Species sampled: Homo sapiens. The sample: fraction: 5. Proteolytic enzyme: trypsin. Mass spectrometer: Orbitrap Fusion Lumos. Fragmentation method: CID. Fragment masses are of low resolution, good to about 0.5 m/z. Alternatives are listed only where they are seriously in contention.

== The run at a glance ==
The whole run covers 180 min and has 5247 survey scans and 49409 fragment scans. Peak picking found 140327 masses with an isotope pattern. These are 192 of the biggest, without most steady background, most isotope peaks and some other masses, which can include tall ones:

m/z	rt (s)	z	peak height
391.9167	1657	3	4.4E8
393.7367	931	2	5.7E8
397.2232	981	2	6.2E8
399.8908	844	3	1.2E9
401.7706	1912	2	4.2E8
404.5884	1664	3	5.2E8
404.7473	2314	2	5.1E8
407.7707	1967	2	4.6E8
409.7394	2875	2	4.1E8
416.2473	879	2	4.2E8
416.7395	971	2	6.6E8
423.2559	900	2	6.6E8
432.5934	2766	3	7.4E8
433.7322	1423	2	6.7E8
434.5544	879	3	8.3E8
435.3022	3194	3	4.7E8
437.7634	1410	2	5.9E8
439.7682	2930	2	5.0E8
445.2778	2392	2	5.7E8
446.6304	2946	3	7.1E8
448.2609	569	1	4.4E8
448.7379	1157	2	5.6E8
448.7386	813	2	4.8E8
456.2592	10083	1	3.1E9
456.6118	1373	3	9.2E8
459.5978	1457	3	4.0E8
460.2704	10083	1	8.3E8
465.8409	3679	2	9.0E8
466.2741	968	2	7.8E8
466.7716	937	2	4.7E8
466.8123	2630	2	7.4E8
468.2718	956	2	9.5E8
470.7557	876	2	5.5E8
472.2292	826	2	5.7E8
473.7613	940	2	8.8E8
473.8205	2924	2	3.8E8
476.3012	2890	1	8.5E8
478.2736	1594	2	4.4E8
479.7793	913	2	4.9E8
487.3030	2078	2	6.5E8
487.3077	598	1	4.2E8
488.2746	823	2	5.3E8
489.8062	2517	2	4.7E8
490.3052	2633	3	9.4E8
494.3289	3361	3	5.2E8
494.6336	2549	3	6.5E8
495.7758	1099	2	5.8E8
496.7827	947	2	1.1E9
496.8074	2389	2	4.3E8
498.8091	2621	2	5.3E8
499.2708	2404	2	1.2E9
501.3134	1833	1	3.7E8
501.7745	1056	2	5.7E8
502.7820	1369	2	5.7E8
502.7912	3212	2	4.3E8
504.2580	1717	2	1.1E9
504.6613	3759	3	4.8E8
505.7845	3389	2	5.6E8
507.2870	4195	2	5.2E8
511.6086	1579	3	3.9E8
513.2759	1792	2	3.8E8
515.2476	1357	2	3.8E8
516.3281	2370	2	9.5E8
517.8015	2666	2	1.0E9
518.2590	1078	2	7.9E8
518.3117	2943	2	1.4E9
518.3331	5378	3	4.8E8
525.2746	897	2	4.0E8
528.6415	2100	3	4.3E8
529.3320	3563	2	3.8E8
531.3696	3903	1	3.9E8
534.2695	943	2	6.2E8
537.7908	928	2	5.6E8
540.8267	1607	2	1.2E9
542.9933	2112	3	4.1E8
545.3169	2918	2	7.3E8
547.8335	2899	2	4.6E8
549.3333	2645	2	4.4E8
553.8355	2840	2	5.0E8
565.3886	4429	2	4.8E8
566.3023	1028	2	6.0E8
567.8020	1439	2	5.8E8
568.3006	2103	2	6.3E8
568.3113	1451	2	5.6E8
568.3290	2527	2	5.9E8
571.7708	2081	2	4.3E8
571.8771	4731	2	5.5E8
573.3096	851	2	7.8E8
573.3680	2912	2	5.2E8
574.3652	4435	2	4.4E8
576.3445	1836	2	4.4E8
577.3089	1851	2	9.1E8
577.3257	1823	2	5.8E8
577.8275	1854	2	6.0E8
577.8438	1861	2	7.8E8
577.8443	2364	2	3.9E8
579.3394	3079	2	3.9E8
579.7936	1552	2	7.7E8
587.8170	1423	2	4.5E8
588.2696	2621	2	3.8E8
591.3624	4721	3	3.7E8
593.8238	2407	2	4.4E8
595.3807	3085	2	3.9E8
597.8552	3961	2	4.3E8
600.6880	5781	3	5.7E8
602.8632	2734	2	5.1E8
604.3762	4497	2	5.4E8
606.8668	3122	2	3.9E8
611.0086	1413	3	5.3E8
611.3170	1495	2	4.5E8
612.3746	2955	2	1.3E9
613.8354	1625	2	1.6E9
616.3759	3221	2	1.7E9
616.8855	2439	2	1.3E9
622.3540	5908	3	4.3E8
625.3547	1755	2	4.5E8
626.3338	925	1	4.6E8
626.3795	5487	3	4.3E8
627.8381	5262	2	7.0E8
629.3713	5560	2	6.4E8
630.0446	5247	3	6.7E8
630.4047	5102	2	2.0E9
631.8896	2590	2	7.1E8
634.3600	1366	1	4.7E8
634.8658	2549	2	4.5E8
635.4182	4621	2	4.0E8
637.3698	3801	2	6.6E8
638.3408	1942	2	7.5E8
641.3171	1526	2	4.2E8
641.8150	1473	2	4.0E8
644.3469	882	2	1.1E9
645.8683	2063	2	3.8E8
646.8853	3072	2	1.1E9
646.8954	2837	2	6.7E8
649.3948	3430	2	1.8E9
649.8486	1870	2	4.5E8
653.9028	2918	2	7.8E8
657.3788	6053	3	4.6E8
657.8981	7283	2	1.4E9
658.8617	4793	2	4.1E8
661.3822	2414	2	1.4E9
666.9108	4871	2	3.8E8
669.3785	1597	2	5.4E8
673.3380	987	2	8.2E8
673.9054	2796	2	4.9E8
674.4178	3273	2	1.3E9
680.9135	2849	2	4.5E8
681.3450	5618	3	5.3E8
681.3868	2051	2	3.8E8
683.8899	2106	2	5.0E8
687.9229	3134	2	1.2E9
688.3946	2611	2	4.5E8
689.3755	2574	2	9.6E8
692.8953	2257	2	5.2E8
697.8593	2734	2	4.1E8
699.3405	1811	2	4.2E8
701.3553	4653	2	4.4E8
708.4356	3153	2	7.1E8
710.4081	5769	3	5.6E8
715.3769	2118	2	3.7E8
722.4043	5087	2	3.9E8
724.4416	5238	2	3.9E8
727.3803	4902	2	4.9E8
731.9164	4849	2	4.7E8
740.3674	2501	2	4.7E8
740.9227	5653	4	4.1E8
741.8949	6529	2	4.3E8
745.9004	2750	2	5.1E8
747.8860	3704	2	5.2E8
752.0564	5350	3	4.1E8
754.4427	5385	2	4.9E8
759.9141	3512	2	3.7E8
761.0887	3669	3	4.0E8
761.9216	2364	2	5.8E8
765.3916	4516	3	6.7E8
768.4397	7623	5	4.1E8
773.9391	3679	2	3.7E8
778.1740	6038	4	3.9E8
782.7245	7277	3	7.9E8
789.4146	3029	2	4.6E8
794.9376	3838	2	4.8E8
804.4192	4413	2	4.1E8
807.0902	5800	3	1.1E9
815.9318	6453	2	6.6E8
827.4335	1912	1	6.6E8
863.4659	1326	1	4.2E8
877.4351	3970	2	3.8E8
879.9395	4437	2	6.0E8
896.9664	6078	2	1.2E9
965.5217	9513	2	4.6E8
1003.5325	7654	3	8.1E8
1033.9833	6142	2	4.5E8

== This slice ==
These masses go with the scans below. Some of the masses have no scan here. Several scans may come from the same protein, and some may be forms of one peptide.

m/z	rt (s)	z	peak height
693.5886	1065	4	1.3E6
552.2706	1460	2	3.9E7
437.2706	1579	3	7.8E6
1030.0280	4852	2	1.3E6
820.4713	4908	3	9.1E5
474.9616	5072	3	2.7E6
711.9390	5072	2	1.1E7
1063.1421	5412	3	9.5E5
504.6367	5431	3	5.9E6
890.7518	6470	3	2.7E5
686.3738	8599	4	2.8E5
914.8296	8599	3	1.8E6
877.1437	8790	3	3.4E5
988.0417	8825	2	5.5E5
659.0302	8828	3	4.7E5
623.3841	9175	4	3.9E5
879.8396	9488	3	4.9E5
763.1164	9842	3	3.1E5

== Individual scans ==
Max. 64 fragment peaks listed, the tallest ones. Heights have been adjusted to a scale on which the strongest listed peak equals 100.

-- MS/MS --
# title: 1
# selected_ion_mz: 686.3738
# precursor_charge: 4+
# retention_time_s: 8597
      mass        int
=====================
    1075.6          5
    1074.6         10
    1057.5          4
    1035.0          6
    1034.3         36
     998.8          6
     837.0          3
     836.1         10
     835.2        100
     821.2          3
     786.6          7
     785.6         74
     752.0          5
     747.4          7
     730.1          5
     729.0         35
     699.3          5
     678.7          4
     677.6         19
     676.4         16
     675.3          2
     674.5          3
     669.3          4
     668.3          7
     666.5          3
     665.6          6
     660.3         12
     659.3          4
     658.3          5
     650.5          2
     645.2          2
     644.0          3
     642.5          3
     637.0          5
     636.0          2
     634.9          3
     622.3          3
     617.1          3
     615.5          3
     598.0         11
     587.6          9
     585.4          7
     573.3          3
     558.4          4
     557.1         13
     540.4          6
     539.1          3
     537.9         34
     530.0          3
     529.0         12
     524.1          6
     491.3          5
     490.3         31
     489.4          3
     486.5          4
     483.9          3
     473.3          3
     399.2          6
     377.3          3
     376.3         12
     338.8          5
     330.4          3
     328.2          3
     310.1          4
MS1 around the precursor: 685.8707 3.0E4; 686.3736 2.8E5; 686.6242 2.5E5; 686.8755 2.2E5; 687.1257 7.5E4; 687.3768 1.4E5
Peptide: [TMT6plex]-EHLIDELDYVLVPTEAWNK[TMT6plex]
Posterior probability: 99%
Protein: Ubiquitin carboxyl-terminal hydrolase 4 (USP4, Q13107)
Peaks accounted for: 376.3 y1 +K[TMT6plex], 490.3 y2 +N, 676.4 y3 +W, 747.4 y4 +A, 1074.6 y7 +PTE, 537.9 y7++, 587.6 y8++ +V, 644.0 y9++ +L, 598.0 b8++, 729.0 b10++ +YV, 785.6 b11++ +L, 835.2 b12++ +V, 1034.3 b16++, 473.3 y2-NH3, 658.3 y3-H2O, 1057.5 y7-NH3, 377.3 y1 isotope, 491.3 y2 isotope, 1075.6 y7 isotope

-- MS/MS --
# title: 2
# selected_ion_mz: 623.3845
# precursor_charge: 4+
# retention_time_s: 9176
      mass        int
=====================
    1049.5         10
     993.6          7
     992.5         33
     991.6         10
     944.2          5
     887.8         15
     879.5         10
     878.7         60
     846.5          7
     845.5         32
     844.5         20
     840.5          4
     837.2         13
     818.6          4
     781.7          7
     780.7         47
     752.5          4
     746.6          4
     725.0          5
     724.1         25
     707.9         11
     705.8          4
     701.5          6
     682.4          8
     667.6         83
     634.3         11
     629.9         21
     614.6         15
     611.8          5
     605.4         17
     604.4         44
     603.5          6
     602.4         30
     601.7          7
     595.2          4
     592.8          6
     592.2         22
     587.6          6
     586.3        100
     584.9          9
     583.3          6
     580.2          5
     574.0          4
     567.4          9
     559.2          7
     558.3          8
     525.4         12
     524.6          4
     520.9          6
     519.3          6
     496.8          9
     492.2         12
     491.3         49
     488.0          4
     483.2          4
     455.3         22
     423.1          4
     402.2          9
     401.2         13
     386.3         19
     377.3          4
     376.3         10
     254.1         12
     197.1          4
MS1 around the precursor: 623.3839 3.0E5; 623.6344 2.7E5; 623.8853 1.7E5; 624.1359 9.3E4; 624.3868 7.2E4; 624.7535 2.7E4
Peptide: [TMT6plex]-K[TMT6plex]FQILNDEIITILDK[TMT6plex]
Posterior probability: 99%
Protein: Cytoplasmic FMR1-interacting protein 1 (CYFIP1, Q7L576)
Peaks accounted for: 376.3 y1 +K[TMT6plex], 491.3 y2 +D, 604.4 y3 +L, 818.6 y5 +TI, 724.1 b8++, 780.7 b9++ +I, 837.2 b10++ +I, 887.8 b11++ +T, 844.5 b3-H2O, 845.5 b3-NH3, 991.6 b13-H2O++, 878.7 b11-H2O++ or y13++, 377.3 y1 isotope, 492.2 y2 isotope, 605.4 y3 isotope, 846.5 b3-NH3 isotope

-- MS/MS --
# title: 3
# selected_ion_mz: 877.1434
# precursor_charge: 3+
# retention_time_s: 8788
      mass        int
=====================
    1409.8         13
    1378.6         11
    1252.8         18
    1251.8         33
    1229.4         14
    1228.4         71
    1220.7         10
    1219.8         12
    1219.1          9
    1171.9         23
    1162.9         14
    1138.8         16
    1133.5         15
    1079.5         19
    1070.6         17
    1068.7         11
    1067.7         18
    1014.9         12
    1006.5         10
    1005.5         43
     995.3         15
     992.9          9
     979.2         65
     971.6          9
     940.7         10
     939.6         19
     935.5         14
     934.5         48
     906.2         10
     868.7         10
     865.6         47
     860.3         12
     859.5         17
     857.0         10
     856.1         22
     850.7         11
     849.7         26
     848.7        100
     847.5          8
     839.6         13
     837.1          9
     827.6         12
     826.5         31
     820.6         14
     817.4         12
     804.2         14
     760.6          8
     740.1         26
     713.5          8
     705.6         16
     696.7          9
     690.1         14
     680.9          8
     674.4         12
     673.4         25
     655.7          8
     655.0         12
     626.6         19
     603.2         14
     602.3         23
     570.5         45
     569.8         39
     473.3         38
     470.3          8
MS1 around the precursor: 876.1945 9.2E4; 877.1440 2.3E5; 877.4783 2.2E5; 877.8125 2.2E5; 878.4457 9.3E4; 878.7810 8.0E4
Peptide: [TMT6plex]-ELQLILQALGTSQANM[Oxidation]AEGQLR
Posterior probability: 99%
Protein: Glutamyl-tRNA(Gln) amidotransferase subunit B, mitochondrial (GATB, O75879)
Peaks accounted for: 473.3 y4, 602.3 y5 +E, 673.4 y6 +A, 934.5 y8 +NM[Oxidation], 1005.5 y9 +A, 1133.5 y10 +Q, 1378.6 y13 +GTS, 690.1 y13++, 713.5 b4, 826.5 b5 +I, 939.6 b6 +L, 1067.7 b7 +Q, 1138.8 b8 +A, 569.8 b8++, 1251.8 b9 +L, 1409.8 b11 +GT, 705.6 b11++, 848.7 b14++ +SQA, 979.2 b16++ +NM[Oxidation], 1171.9 b20++, 1228.4 b21++ +L, 680.9 y13-H2O++, 740.1 b12-H2O++, 804.2 b13-H2O++, 839.6 b14-H2O++, 1079.5 y20++ or b18++, 674.4 y6 isotope, 827.6 b5 isotope, 935.5 y8 isotope, 940.7 b6 isotope, 1006.5 y9 isotope, 1068.7 b7 isotope, 1252.8 b9 isotope

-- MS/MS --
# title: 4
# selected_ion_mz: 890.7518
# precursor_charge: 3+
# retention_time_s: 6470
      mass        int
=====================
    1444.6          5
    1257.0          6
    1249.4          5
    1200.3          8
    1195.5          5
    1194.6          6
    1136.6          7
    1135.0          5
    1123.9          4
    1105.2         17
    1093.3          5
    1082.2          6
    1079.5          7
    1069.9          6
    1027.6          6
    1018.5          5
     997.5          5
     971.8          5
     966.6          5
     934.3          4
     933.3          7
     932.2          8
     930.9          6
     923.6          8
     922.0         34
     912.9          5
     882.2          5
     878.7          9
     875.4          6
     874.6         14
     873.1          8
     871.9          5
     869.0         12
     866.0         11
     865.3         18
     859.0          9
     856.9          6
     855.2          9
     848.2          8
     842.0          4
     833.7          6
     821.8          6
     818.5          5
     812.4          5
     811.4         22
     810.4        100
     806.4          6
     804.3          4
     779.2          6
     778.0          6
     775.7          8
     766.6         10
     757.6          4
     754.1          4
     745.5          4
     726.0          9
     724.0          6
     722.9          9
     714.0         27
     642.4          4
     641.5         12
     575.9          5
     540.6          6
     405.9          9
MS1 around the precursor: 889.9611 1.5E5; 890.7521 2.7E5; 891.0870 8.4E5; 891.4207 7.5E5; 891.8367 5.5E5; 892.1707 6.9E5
Peptide: [TMT6plex]-WDC[Carbamidomethyl]QLFDSYSESLPANQQPR
Posterior probability: 90%
Protein: RalBP1-associated Eps domain-containing protein 2 (REPS2, Q8NFH8)
Peaks accounted for: 810.4 y7, 405.9 y7++, 923.6 y8 +L, 932.2 b5, 1079.5 b6 +F, 1194.6 b7 +D, 641.5 b8++ +S, 1444.6 b9 +Y, 722.9 b9++, 766.6 b10++ +S, 874.6 b12++ +ES, 930.9 b13++ +L, 1200.3 b18++, 865.3 b12-H2O++, 922.0 b13-H2O++, 811.4 y7 isotope, 1195.5 b7 isotope

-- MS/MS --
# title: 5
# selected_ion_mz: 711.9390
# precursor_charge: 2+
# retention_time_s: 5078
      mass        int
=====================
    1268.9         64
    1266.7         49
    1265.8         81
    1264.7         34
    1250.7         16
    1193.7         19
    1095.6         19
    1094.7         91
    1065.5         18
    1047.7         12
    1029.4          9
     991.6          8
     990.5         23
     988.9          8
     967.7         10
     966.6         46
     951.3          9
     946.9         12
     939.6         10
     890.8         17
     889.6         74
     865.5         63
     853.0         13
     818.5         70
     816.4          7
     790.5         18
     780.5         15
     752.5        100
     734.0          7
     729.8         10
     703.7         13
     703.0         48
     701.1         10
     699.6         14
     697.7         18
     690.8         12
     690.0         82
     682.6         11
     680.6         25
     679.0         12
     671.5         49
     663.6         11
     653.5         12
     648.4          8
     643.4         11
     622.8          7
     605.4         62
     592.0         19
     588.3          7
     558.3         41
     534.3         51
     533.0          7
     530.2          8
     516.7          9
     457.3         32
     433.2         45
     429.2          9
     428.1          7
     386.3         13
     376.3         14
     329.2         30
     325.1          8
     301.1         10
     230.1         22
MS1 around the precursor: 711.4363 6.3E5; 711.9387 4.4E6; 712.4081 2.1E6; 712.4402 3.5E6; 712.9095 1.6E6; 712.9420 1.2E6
Peptide: [TMT6plex]-VGATLFATGK[TMT6plex]
Posterior probability: 99%
Protein: Dynactin subunit 1 (DCTN1, Q14203)
Peaks accounted for: 376.3 y1 +K[TMT6plex], 433.2 y2 +G, 534.3 y3 +T, 605.4 y4 +A, 752.5 y5 +F, 865.5 y6 +L, 966.6 y7 +T, 1094.7 y9 +GA, 329.2 b1 +[TMT6plex]-V, 386.3 b2 +G, 457.3 b3 +A, 558.3 b4 +T, 671.5 b5 +L, 818.5 b6 +F, 889.6 b7 +A, 990.5 b8 +T, 1047.7 b9 +G, 588.3 y4-NH3, 429.2 a3, 530.2 a4, 643.4 a5, 790.5 a6, 703.0 precursor-H2O++, 890.8 b7 isotope, 967.7 y7 isotope, 991.6 b8 isotope, 1095.6 y9 isotope

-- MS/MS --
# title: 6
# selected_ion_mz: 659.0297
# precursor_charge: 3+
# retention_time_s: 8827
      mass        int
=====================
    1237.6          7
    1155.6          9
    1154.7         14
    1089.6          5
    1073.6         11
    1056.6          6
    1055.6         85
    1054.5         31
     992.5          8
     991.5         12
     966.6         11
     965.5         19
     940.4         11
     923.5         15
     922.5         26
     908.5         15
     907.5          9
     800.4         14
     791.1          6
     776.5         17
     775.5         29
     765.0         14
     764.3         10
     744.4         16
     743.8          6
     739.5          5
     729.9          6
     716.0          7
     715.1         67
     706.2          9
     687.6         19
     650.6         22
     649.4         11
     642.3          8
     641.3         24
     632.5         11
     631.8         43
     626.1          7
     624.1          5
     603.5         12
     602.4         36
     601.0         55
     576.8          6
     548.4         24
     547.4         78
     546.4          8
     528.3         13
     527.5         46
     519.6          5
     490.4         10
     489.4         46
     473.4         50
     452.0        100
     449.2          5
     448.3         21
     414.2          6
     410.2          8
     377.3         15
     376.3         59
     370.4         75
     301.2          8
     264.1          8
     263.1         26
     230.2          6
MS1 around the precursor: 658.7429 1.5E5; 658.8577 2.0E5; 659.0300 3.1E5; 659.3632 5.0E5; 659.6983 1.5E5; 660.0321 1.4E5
Peptide: [TMT6plex]-FAVLDFC[Trioxidation]YHLLK[TMT6plex]
Posterior probability: 90%
Protein: Cytoplasmic FMR1-interacting protein 1 (CYFIP1, Q7L576)
Peaks accounted for: 376.3 y1 +K[TMT6plex], 489.4 y2 +L, 602.4 y3 +L, 739.5 y4 +H, 370.4 y4++, 452.0 y5++ +Y, 527.5 y6++ +C[Trioxidation], 601.0 y7++ +F, 715.1 y9++ +LD, 764.3 y10++ +V, 448.3 b2 +[TMT6plex]-FA, 547.4 b3 +V, 775.5 b5 +LD, 922.5 b6 +F, 1073.6 b7 +C[Trioxidation], 687.6 b9++ +YH, 743.8 b10++ +L, 649.4 y8-H2O++, 791.1 y11-H2O++, 1055.6 b7-H2O, 800.4 b11++ or y11++, 449.2 b2 isotope, 490.4 y2 isotope, 548.4 b3 isotope, 603.5 y3 isotope, 776.5 b5 isotope, 923.5 b6 isotope, 1056.6 b7-H2O isotope

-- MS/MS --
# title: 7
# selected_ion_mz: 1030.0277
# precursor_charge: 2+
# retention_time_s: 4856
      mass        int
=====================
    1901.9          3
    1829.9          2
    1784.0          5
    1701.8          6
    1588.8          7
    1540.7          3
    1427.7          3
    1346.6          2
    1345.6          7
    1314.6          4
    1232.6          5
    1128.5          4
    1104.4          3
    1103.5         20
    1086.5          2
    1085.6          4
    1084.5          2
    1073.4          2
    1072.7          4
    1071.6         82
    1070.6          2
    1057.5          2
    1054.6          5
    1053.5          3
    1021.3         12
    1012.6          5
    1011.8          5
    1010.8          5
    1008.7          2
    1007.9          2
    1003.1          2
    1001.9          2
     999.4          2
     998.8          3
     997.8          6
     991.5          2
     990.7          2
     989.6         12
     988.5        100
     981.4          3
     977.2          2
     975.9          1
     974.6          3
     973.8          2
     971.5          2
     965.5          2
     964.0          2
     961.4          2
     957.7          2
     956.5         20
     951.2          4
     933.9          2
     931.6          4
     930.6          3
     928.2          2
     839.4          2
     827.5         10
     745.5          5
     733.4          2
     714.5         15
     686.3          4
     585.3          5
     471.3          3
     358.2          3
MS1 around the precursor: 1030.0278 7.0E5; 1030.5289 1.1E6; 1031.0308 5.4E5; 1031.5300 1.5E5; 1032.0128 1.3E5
Peptide: [TMT6plex]-QINELEN[Deamidated]GGEILNETR
Posterior probability: 99%
Protein: Glutamyl-tRNA(Gln) amidotransferase subunit B, mitochondrial (GATB, O75879)
Peaks accounted for: 745.5 y6, 931.6 y8 +GE, 988.5 y9 +G, 1103.5 y10 +N[Deamidated], 1232.6 y11 +E, 1345.6 y12 +L, 1588.8 y14 +NE, 1701.8 y15 +I, 358.2 b1 +[TMT6plex]-Q, 471.3 b2 +I, 585.3 b3 +N, 714.5 b4 +E, 827.5 b5 +L, 956.5 b6 +E, 1071.6 b7 +N[Deamidated], 1128.5 b8 +G, 1314.6 b10 +GE, 1427.7 b11 +I, 1540.7 b12 +L, 1784.0 b14 +NE, 971.5 y9-NH3, 1085.6 y10-H2O, 1053.5 b7-H2O, 1054.6 b7-NH3, 686.3 a4, 1021.3 precursor-H2O++, 957.7 b6 isotope, 989.6 y9 isotope, 1072.7 b7 isotope, 1104.4 y10 isotope, 1346.6 y12 isotope

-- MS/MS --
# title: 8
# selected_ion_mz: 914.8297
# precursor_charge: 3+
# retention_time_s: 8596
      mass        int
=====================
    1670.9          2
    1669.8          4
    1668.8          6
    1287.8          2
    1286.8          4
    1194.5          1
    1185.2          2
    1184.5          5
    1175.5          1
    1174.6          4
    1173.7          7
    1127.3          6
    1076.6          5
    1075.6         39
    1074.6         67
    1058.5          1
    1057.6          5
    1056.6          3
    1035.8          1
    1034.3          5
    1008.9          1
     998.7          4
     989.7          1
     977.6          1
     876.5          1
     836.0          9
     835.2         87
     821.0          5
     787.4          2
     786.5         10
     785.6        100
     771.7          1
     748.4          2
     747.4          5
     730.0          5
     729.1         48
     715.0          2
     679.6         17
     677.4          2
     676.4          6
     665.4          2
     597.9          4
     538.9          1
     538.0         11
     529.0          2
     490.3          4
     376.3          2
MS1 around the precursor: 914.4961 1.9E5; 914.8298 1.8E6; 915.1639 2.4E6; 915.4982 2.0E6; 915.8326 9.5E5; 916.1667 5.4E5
The same neutral mass as scan 1, at another charge and at about the same time. The peaks in common include that scan's b12++, b16++, y1, y2, y3, y4, y7 and y7++.
Peptide: [TMT6plex]-EHLIDELDYVLVPTEAWNK[TMT6plex]
Posterior probability: 99%
Protein: Ubiquitin carboxyl-terminal hydrolase 4 (USP4, Q13107)
Peaks accounted for: 376.3 y1 +K[TMT6plex], 490.3 y2 +N, 676.4 y3 +W, 747.4 y4 +A, 876.5 y5 +E, 1074.6 y7 +PT, 538.0 y7++, 1173.7 y8 +V, 1286.8 y9 +L, 597.9 b8++, 679.6 b9++ +Y, 729.1 b10++ +V, 785.6 b11++ +L, 1668.8 b12 +V, 835.2 b12++, 998.7 b15++ +PTE, 1034.3 b16++ +A, 1127.3 b17++ +W, 1056.6 y7-H2O, 1057.6 y7-NH3, 677.4 y3 isotope, 748.4 y4 isotope, 1058.5 y7-NH3 isotope, 1075.6 y7 isotope, 1174.6 y8 isotope, 1287.8 y9 isotope, 1669.8 b12 isotope

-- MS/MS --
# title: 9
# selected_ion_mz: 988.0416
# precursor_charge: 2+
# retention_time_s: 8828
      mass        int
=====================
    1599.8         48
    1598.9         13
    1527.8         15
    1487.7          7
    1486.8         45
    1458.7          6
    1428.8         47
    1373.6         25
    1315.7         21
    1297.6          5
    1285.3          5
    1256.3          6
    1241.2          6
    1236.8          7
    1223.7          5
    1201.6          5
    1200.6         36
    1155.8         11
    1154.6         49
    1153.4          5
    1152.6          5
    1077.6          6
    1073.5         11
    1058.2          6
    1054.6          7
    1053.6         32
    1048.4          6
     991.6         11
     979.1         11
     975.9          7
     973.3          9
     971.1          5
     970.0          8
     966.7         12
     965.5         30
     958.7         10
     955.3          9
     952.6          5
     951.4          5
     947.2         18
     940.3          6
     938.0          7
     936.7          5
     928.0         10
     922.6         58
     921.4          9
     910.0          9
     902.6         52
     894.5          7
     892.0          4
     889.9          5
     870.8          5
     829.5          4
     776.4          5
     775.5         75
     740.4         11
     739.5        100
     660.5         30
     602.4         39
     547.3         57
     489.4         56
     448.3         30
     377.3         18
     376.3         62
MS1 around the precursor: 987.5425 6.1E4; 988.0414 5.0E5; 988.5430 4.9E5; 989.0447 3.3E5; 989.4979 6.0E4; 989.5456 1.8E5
Same neutral mass as scan 6, in a different charge state and at about the same time. The peaks in common include scan 6's b3, b5, b6, b7, y1, y2, y3 and y4.
Peptide: [TMT6plex]-FAVLDFC[Trioxidation]YHLLK[TMT6plex]
Posterior probability: 90%
Protein: Cytoplasmic FMR1-interacting protein 1 (CYFIP1, Q7L576)
Peaks accounted for: 376.3 y1 +K[TMT6plex], 489.4 y2 +L, 602.4 y3 +L, 739.5 y4 +H, 902.6 y5 +Y, 1053.6 y6 +C[Trioxidation], 1200.6 y7 +F, 1315.7 y8 +D, 1428.8 y9 +L, 1527.8 y10 +V, 1598.9 y11 +A, 377.3 b1 +[TMT6plex]-F, 448.3 b2 +A, 547.3 b3 +V, 660.5 b4 +L, 775.5 b5 +D, 922.6 b6 +F, 1073.5 b7 +C[Trioxidation], 1236.8 b8 +Y, 1373.6 b9 +H, 1486.8 b10 +L, 1599.8 b11 +L, 1297.6 y8-H2O, 894.5 a6, 1458.7 a10, 979.1 precursor-H2O++, 740.4 y4 isotope, 776.4 b5 isotope, 1054.6 y6 isotope, 1201.6 y7 isotope, 1487.7 b10 isotope

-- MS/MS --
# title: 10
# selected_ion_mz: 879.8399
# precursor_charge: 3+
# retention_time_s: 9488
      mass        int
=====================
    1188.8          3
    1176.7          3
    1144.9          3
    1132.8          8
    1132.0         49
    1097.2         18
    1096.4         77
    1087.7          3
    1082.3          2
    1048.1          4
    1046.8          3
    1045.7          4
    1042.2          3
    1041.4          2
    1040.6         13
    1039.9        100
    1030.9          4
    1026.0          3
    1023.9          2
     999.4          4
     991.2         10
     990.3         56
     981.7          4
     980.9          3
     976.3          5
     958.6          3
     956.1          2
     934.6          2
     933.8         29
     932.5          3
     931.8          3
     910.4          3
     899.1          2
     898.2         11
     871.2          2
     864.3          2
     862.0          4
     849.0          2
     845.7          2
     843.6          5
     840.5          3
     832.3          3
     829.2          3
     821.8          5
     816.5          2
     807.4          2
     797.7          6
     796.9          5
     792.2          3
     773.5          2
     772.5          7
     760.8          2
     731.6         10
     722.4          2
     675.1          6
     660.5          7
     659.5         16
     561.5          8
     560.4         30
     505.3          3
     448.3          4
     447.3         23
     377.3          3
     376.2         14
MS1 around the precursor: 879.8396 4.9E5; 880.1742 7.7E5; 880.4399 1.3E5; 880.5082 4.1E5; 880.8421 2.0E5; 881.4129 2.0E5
Peptide: [TMT6plex]-NVHTQTPLLDLMSDALVLAK[TMT6plex]
Posterior probability: 99%
Protein: Glycylpeptide N-tetradecanoyltransferase 1 (NMT1, P30419)
Peaks accounted for: 376.2 y1 +K[TMT6plex], 447.3 y2 +A, 560.4 y3 +L, 659.5 y4 +V, 772.5 y5 +L, 843.6 y6 +A, 958.6 y7 +D, 1045.7 y8 +S, 1176.7 y9 +M, 910.4 b6, 675.1 b10++, 731.6 b11++ +L, 840.5 b13++ +MS, 898.2 b14++ +D, 933.8 b15++ +A, 990.3 b16++ +L, 1039.9 b17++ +V, 1096.4 b18++ +L, 1132.0 b19++ +A, 377.3 y1 isotope, 448.3 y2 isotope, 561.5 y3 isotope, 660.5 y4 isotope, 773.5 y5 isotope, 1046.8 y8 isotope

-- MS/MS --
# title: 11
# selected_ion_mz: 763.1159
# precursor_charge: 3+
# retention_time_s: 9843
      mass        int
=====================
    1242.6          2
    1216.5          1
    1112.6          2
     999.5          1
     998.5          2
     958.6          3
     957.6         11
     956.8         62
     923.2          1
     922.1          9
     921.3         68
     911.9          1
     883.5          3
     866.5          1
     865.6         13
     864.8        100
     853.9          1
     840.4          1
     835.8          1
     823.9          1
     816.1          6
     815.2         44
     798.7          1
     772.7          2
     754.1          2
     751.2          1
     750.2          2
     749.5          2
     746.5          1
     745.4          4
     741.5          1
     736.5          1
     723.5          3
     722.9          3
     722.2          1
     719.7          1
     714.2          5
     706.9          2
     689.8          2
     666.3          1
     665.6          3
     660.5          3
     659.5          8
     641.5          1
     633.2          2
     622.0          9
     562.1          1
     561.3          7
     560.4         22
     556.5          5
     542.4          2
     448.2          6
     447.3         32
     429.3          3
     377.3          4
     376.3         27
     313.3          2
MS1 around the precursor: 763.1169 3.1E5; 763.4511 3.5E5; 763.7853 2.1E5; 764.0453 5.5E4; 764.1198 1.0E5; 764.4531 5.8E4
Compared with scan 10, this peptide measures about 350.17 Da lighter. The peaks in common include that scan's y1, y2, y3 and y4. Moved by the same mass, divided by the ion's charge: scan 10's b11++ to 556.5 (b8++ here), b13++ to 665.6 (b10++ here), b14++ to 722.9 (b11++ here), b16++ to 815.2 (b13++ here), b18++ to 921.3 (b15++ here).
Peptide: [TMT6plex]-TQTPLLDLMSDALVLAK[TMT6plex]
Posterior probability: 99%
Protein: Glycylpeptide N-tetradecanoyltransferase 1 (NMT1, P30419)
Peaks accounted for: 376.3 y1 +K[TMT6plex], 447.3 y2 +A, 560.4 y3 +L, 659.5 y4 +V, 883.5 b6, 556.5 b8++ +DL, 622.0 b9++ +M, 665.6 b10++ +S, 722.9 b11++ +D, 815.2 b13++ +AL, 921.3 b15++ +VL, 956.8 b16++ +A, 429.3 y2-H2O, 749.5 b12-H2O++, 864.8 y14++ or b14++, 377.3 y1 isotope, 448.2 y2 isotope, 561.3 y3 isotope, 660.5 y4 isotope

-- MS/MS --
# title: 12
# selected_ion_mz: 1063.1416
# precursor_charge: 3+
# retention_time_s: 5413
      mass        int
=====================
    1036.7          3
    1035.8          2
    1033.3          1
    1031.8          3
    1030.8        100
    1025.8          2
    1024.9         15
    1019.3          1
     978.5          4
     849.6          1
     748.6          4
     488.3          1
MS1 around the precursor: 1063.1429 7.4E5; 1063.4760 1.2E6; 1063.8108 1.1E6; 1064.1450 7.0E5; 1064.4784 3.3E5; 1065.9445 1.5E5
Peptide: [TMT6plex]-NTFTAWS[Phospho]DEESDYEIDDRDVNK[TMT6plex]
Posterior probability: 30%
Also possible: [TMT6plex]-NTFT[Phospho]AWSDEESDYEIDDRDVNK[TMT6plex], 15%; [TMT6plex]-NT[Phospho]FTAWSDEESDYEIDDRDVNK[TMT6plex], 15%
The site of the modification is ambiguous.
Protein: La-related protein 1 (LARP1, Q6PKG0), if the peptide is right
Peaks accounted for (first sequence): 748.6 y10++, 978.5 y14++, 1035.8 y15++ +D, 1030.8 precursor-H3PO4+++

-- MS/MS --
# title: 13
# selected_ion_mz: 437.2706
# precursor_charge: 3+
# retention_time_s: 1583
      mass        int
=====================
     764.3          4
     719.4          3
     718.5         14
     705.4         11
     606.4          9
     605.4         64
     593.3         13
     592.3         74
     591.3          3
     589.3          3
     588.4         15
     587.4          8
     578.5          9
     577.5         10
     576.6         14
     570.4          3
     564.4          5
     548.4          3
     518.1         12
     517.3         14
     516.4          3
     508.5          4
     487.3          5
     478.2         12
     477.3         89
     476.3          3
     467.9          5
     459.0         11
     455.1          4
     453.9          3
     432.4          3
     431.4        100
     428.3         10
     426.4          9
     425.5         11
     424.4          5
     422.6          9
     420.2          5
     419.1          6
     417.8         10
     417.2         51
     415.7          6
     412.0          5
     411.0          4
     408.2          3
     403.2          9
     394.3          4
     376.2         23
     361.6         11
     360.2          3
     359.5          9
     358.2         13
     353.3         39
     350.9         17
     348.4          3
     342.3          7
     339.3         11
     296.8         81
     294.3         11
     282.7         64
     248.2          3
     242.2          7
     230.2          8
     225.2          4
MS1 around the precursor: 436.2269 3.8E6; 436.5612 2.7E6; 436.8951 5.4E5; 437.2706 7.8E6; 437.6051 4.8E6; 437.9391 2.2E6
Peptide: [TMT6plex]-QPHLQTK[TMT6plex]
Posterior probability: 99%
Protein: Nucleolar and spindle-associated protein 1 (NUSAP1, Q9BXS6)
Peaks accounted for: 376.2 y1 +K[TMT6plex], 477.3 y2 +T, 605.4 y3 +Q, 718.5 y4 +L, 428.3 y5++ +H, 358.2 b1 +[TMT6plex]-Q, 592.3 b3 +PH, 296.8 b3++, 705.4 b4 +L, 353.3 b4++, 417.2 b5++ +Q, 587.4 y3-H2O, 588.4 y3-NH3, 350.9 y4-H2O++, 459.0 b6-H2O++, 564.4 a3, 431.4 precursor-H2O+++, 478.2 y2 isotope, 589.3 y3-NH3 isotope, 593.3 b3 isotope, 606.4 y3 isotope, 719.4 y4 isotope

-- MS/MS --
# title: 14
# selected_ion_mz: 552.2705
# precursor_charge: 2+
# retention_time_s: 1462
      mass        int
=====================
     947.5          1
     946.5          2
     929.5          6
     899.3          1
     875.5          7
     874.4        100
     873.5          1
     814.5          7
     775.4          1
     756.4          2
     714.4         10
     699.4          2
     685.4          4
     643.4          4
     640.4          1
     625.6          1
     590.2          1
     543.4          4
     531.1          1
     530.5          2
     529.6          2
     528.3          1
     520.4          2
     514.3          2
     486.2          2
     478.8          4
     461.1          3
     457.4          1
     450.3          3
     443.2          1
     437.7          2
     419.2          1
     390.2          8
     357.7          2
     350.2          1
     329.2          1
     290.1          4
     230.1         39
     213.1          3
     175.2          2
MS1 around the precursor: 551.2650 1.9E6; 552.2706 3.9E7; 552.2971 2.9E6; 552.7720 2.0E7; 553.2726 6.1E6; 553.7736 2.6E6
Peptide: [TMT6plex]-GGVAEAC[Carbamidomethyl]PN
Posterior probability: 99%
Protein: Tubulin-specific chaperone E (TBCE, Q15813)
Peaks accounted for: 230.1 y2 +PN, 390.2 y3 +C[Carbamidomethyl], 461.1 y4 +A, 514.3 b4, 643.4 b5 +E, 714.4 b6 +A, 874.4 b7 +C[Carbamidomethyl], 213.1 y2-NH3, 543.4 precursor-H2O++, 875.5 b7 isotope

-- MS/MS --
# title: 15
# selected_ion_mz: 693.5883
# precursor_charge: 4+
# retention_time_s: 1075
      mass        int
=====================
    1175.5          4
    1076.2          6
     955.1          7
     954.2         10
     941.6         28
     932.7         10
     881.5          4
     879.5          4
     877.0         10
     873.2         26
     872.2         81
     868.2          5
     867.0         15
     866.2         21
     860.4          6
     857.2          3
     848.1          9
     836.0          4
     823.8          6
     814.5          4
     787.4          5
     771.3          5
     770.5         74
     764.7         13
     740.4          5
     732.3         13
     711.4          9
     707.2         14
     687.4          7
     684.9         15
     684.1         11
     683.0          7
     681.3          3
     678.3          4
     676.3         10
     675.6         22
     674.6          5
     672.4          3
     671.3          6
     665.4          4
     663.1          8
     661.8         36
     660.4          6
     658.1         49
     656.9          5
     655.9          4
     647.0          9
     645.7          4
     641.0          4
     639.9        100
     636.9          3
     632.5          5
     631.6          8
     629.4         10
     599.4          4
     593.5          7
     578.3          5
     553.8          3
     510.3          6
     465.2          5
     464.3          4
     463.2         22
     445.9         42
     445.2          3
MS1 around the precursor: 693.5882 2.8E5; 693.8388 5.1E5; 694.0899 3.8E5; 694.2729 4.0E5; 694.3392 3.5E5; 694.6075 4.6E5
Peptide: [TMT6plex]-TK[TMT6plex]SDESGEEK[TMT6plex]NGDEDC[Carbamidomethyl]QR
Posterior probability: 99%
Protein: La-related protein 1 (LARP1, Q6PKG0)
Peaks accounted for: 463.2 y3 +C[Carbamidomethyl]QR, 578.3 y4 +D, 707.2 y5 +E, 879.5 y7 +GD, 676.3 y9++ +K[TMT6plex]N, 740.4 y10++ +E, 877.0 y13++ +SGE, 941.6 y14++ +E, 445.9 b4++, 647.0 b8++, 711.4 b9++ +E, 770.5 b15+++, 464.3 y3 isotope

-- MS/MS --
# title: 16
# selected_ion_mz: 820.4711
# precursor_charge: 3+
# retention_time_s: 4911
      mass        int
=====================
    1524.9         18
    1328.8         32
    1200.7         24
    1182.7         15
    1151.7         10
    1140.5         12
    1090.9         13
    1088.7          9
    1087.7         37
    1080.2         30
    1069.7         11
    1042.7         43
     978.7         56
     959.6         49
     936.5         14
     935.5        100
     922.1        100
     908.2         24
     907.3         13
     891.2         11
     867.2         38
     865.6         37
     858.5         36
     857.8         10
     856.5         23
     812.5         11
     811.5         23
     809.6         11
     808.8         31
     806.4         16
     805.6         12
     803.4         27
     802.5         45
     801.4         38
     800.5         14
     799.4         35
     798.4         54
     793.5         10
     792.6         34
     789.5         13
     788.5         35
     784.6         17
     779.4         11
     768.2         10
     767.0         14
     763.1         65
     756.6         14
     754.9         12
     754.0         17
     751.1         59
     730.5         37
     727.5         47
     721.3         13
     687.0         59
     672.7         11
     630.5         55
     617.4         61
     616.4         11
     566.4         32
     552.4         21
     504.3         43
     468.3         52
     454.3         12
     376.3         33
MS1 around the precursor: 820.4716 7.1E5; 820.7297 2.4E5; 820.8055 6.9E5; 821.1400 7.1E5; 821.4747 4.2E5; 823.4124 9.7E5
Peptide: [TMT6plex]-APEAEAHPVQIQTQLLQK[TMT6plex]
Posterior probability: 99%
Protein: Zinc finger FYVE domain-containing protein 26 (ZFYVE26, Q68DK2)
Peaks accounted for: 376.3 y1 +K[TMT6plex], 504.3 y2 +Q, 617.4 y3 +L, 730.5 y4 +L, 858.5 y5 +Q, 959.6 y6 +T, 1087.7 y7 +Q, 1200.7 y8 +I, 1328.8 y9 +Q, 1524.9 y11 +PV, 763.1 y11++, 867.2 y13++ +AH, 1080.2 y17++, 727.5 b5, 798.4 b6 +A, 935.5 b7 +H, 468.3 b7++, 566.4 b9++ +PV, 630.5 b10++ +Q, 687.0 b11++ +I, 751.1 b12++ +Q, 801.4 b13++ +T, 865.6 b14++ +Q, 922.1 b15++ +L, 978.7 b16++ +L, 1042.7 b17++ +Q, 1069.7 y7-H2O, 1182.7 y8-H2O, 754.0 y11-H2O++, 792.6 b13-H2O++, 856.5 b14-H2O++, 799.4 b6 isotope, 936.5 b7 isotope, 1088.7 y7 isotope

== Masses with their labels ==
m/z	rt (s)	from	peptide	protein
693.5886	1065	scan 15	[TMT6plex]-TK[TMT6plex]SDESGEEK[TMT6plex]NGDEDC[Carbamidomethyl]QR	LARP1
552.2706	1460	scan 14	[TMT6plex]-GGVAEAC[Carbamidomethyl]PN	TBCE
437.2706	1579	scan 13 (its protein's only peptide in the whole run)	[TMT6plex]-QPHLQTK[TMT6plex]	NUSAP1 (rests on one peptide)
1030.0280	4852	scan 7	[TMT6plex]-QINELEN[Deamidated]GGEILNETR	GATB
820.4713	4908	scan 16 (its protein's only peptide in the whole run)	[TMT6plex]-APEAEAHPVQIQTQLLQK[TMT6plex]	ZFYVE26 (rests on one peptide)
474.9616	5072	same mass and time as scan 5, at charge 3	[TMT6plex]-VGATLFATGK[TMT6plex]	DCTN1
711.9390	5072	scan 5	[TMT6plex]-VGATLFATGK[TMT6plex]	DCTN1
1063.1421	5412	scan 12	[TMT6plex]-NTFTAWS[Phospho]DEESDYEIDDRDVNK[TMT6plex] (only a guess)	LARP1, if the peptide is right
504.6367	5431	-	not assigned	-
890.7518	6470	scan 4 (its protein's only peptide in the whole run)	[TMT6plex]-WDC[Carbamidomethyl]QLFDSYSESLPANQQPR	REPS2 (rests on one peptide)
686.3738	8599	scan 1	[TMT6plex]-EHLIDELDYVLVPTEAWNK[TMT6plex]	USP4
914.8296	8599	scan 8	[TMT6plex]-EHLIDELDYVLVPTEAWNK[TMT6plex]	USP4
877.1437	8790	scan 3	[TMT6plex]-ELQLILQALGTSQANM[Oxidation]AEGQLR	GATB
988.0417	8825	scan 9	[TMT6plex]-FAVLDFC[Trioxidation]YHLLK[TMT6plex]	CYFIP1
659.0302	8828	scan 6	[TMT6plex]-FAVLDFC[Trioxidation]YHLLK[TMT6plex]	CYFIP1
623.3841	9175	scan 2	[TMT6plex]-K[TMT6plex]FQILNDEIITILDK[TMT6plex]	CYFIP1
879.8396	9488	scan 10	[TMT6plex]-NVHTQTPLLDLMSDALVLAK[TMT6plex]	NMT1
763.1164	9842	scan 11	[TMT6plex]-TQTPLLDLMSDALVLAK[TMT6plex]	NMT1

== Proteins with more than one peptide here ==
- Scans 2, 6 and 9: 2 peptides of Cytoplasmic FMR1-interacting protein 1 (CYFIP1, Q7L576). These scans cover residues 1174-1185 and 1210-1224 of its 1253 residues.
- Scans 3 and 7: 2 peptides of Glutamyl-tRNA(Gln) amidotransferase subunit B, mitochondrial (GATB, O75879). These scans cover residues 238-259 and 299-314 of its 557 residues.
- Scans 10 and 11: 2 peptides of Glycylpeptide N-tetradecanoyltransferase 1 (NMT1, P30419). These scans cover residues 424-443 of its 496 residues.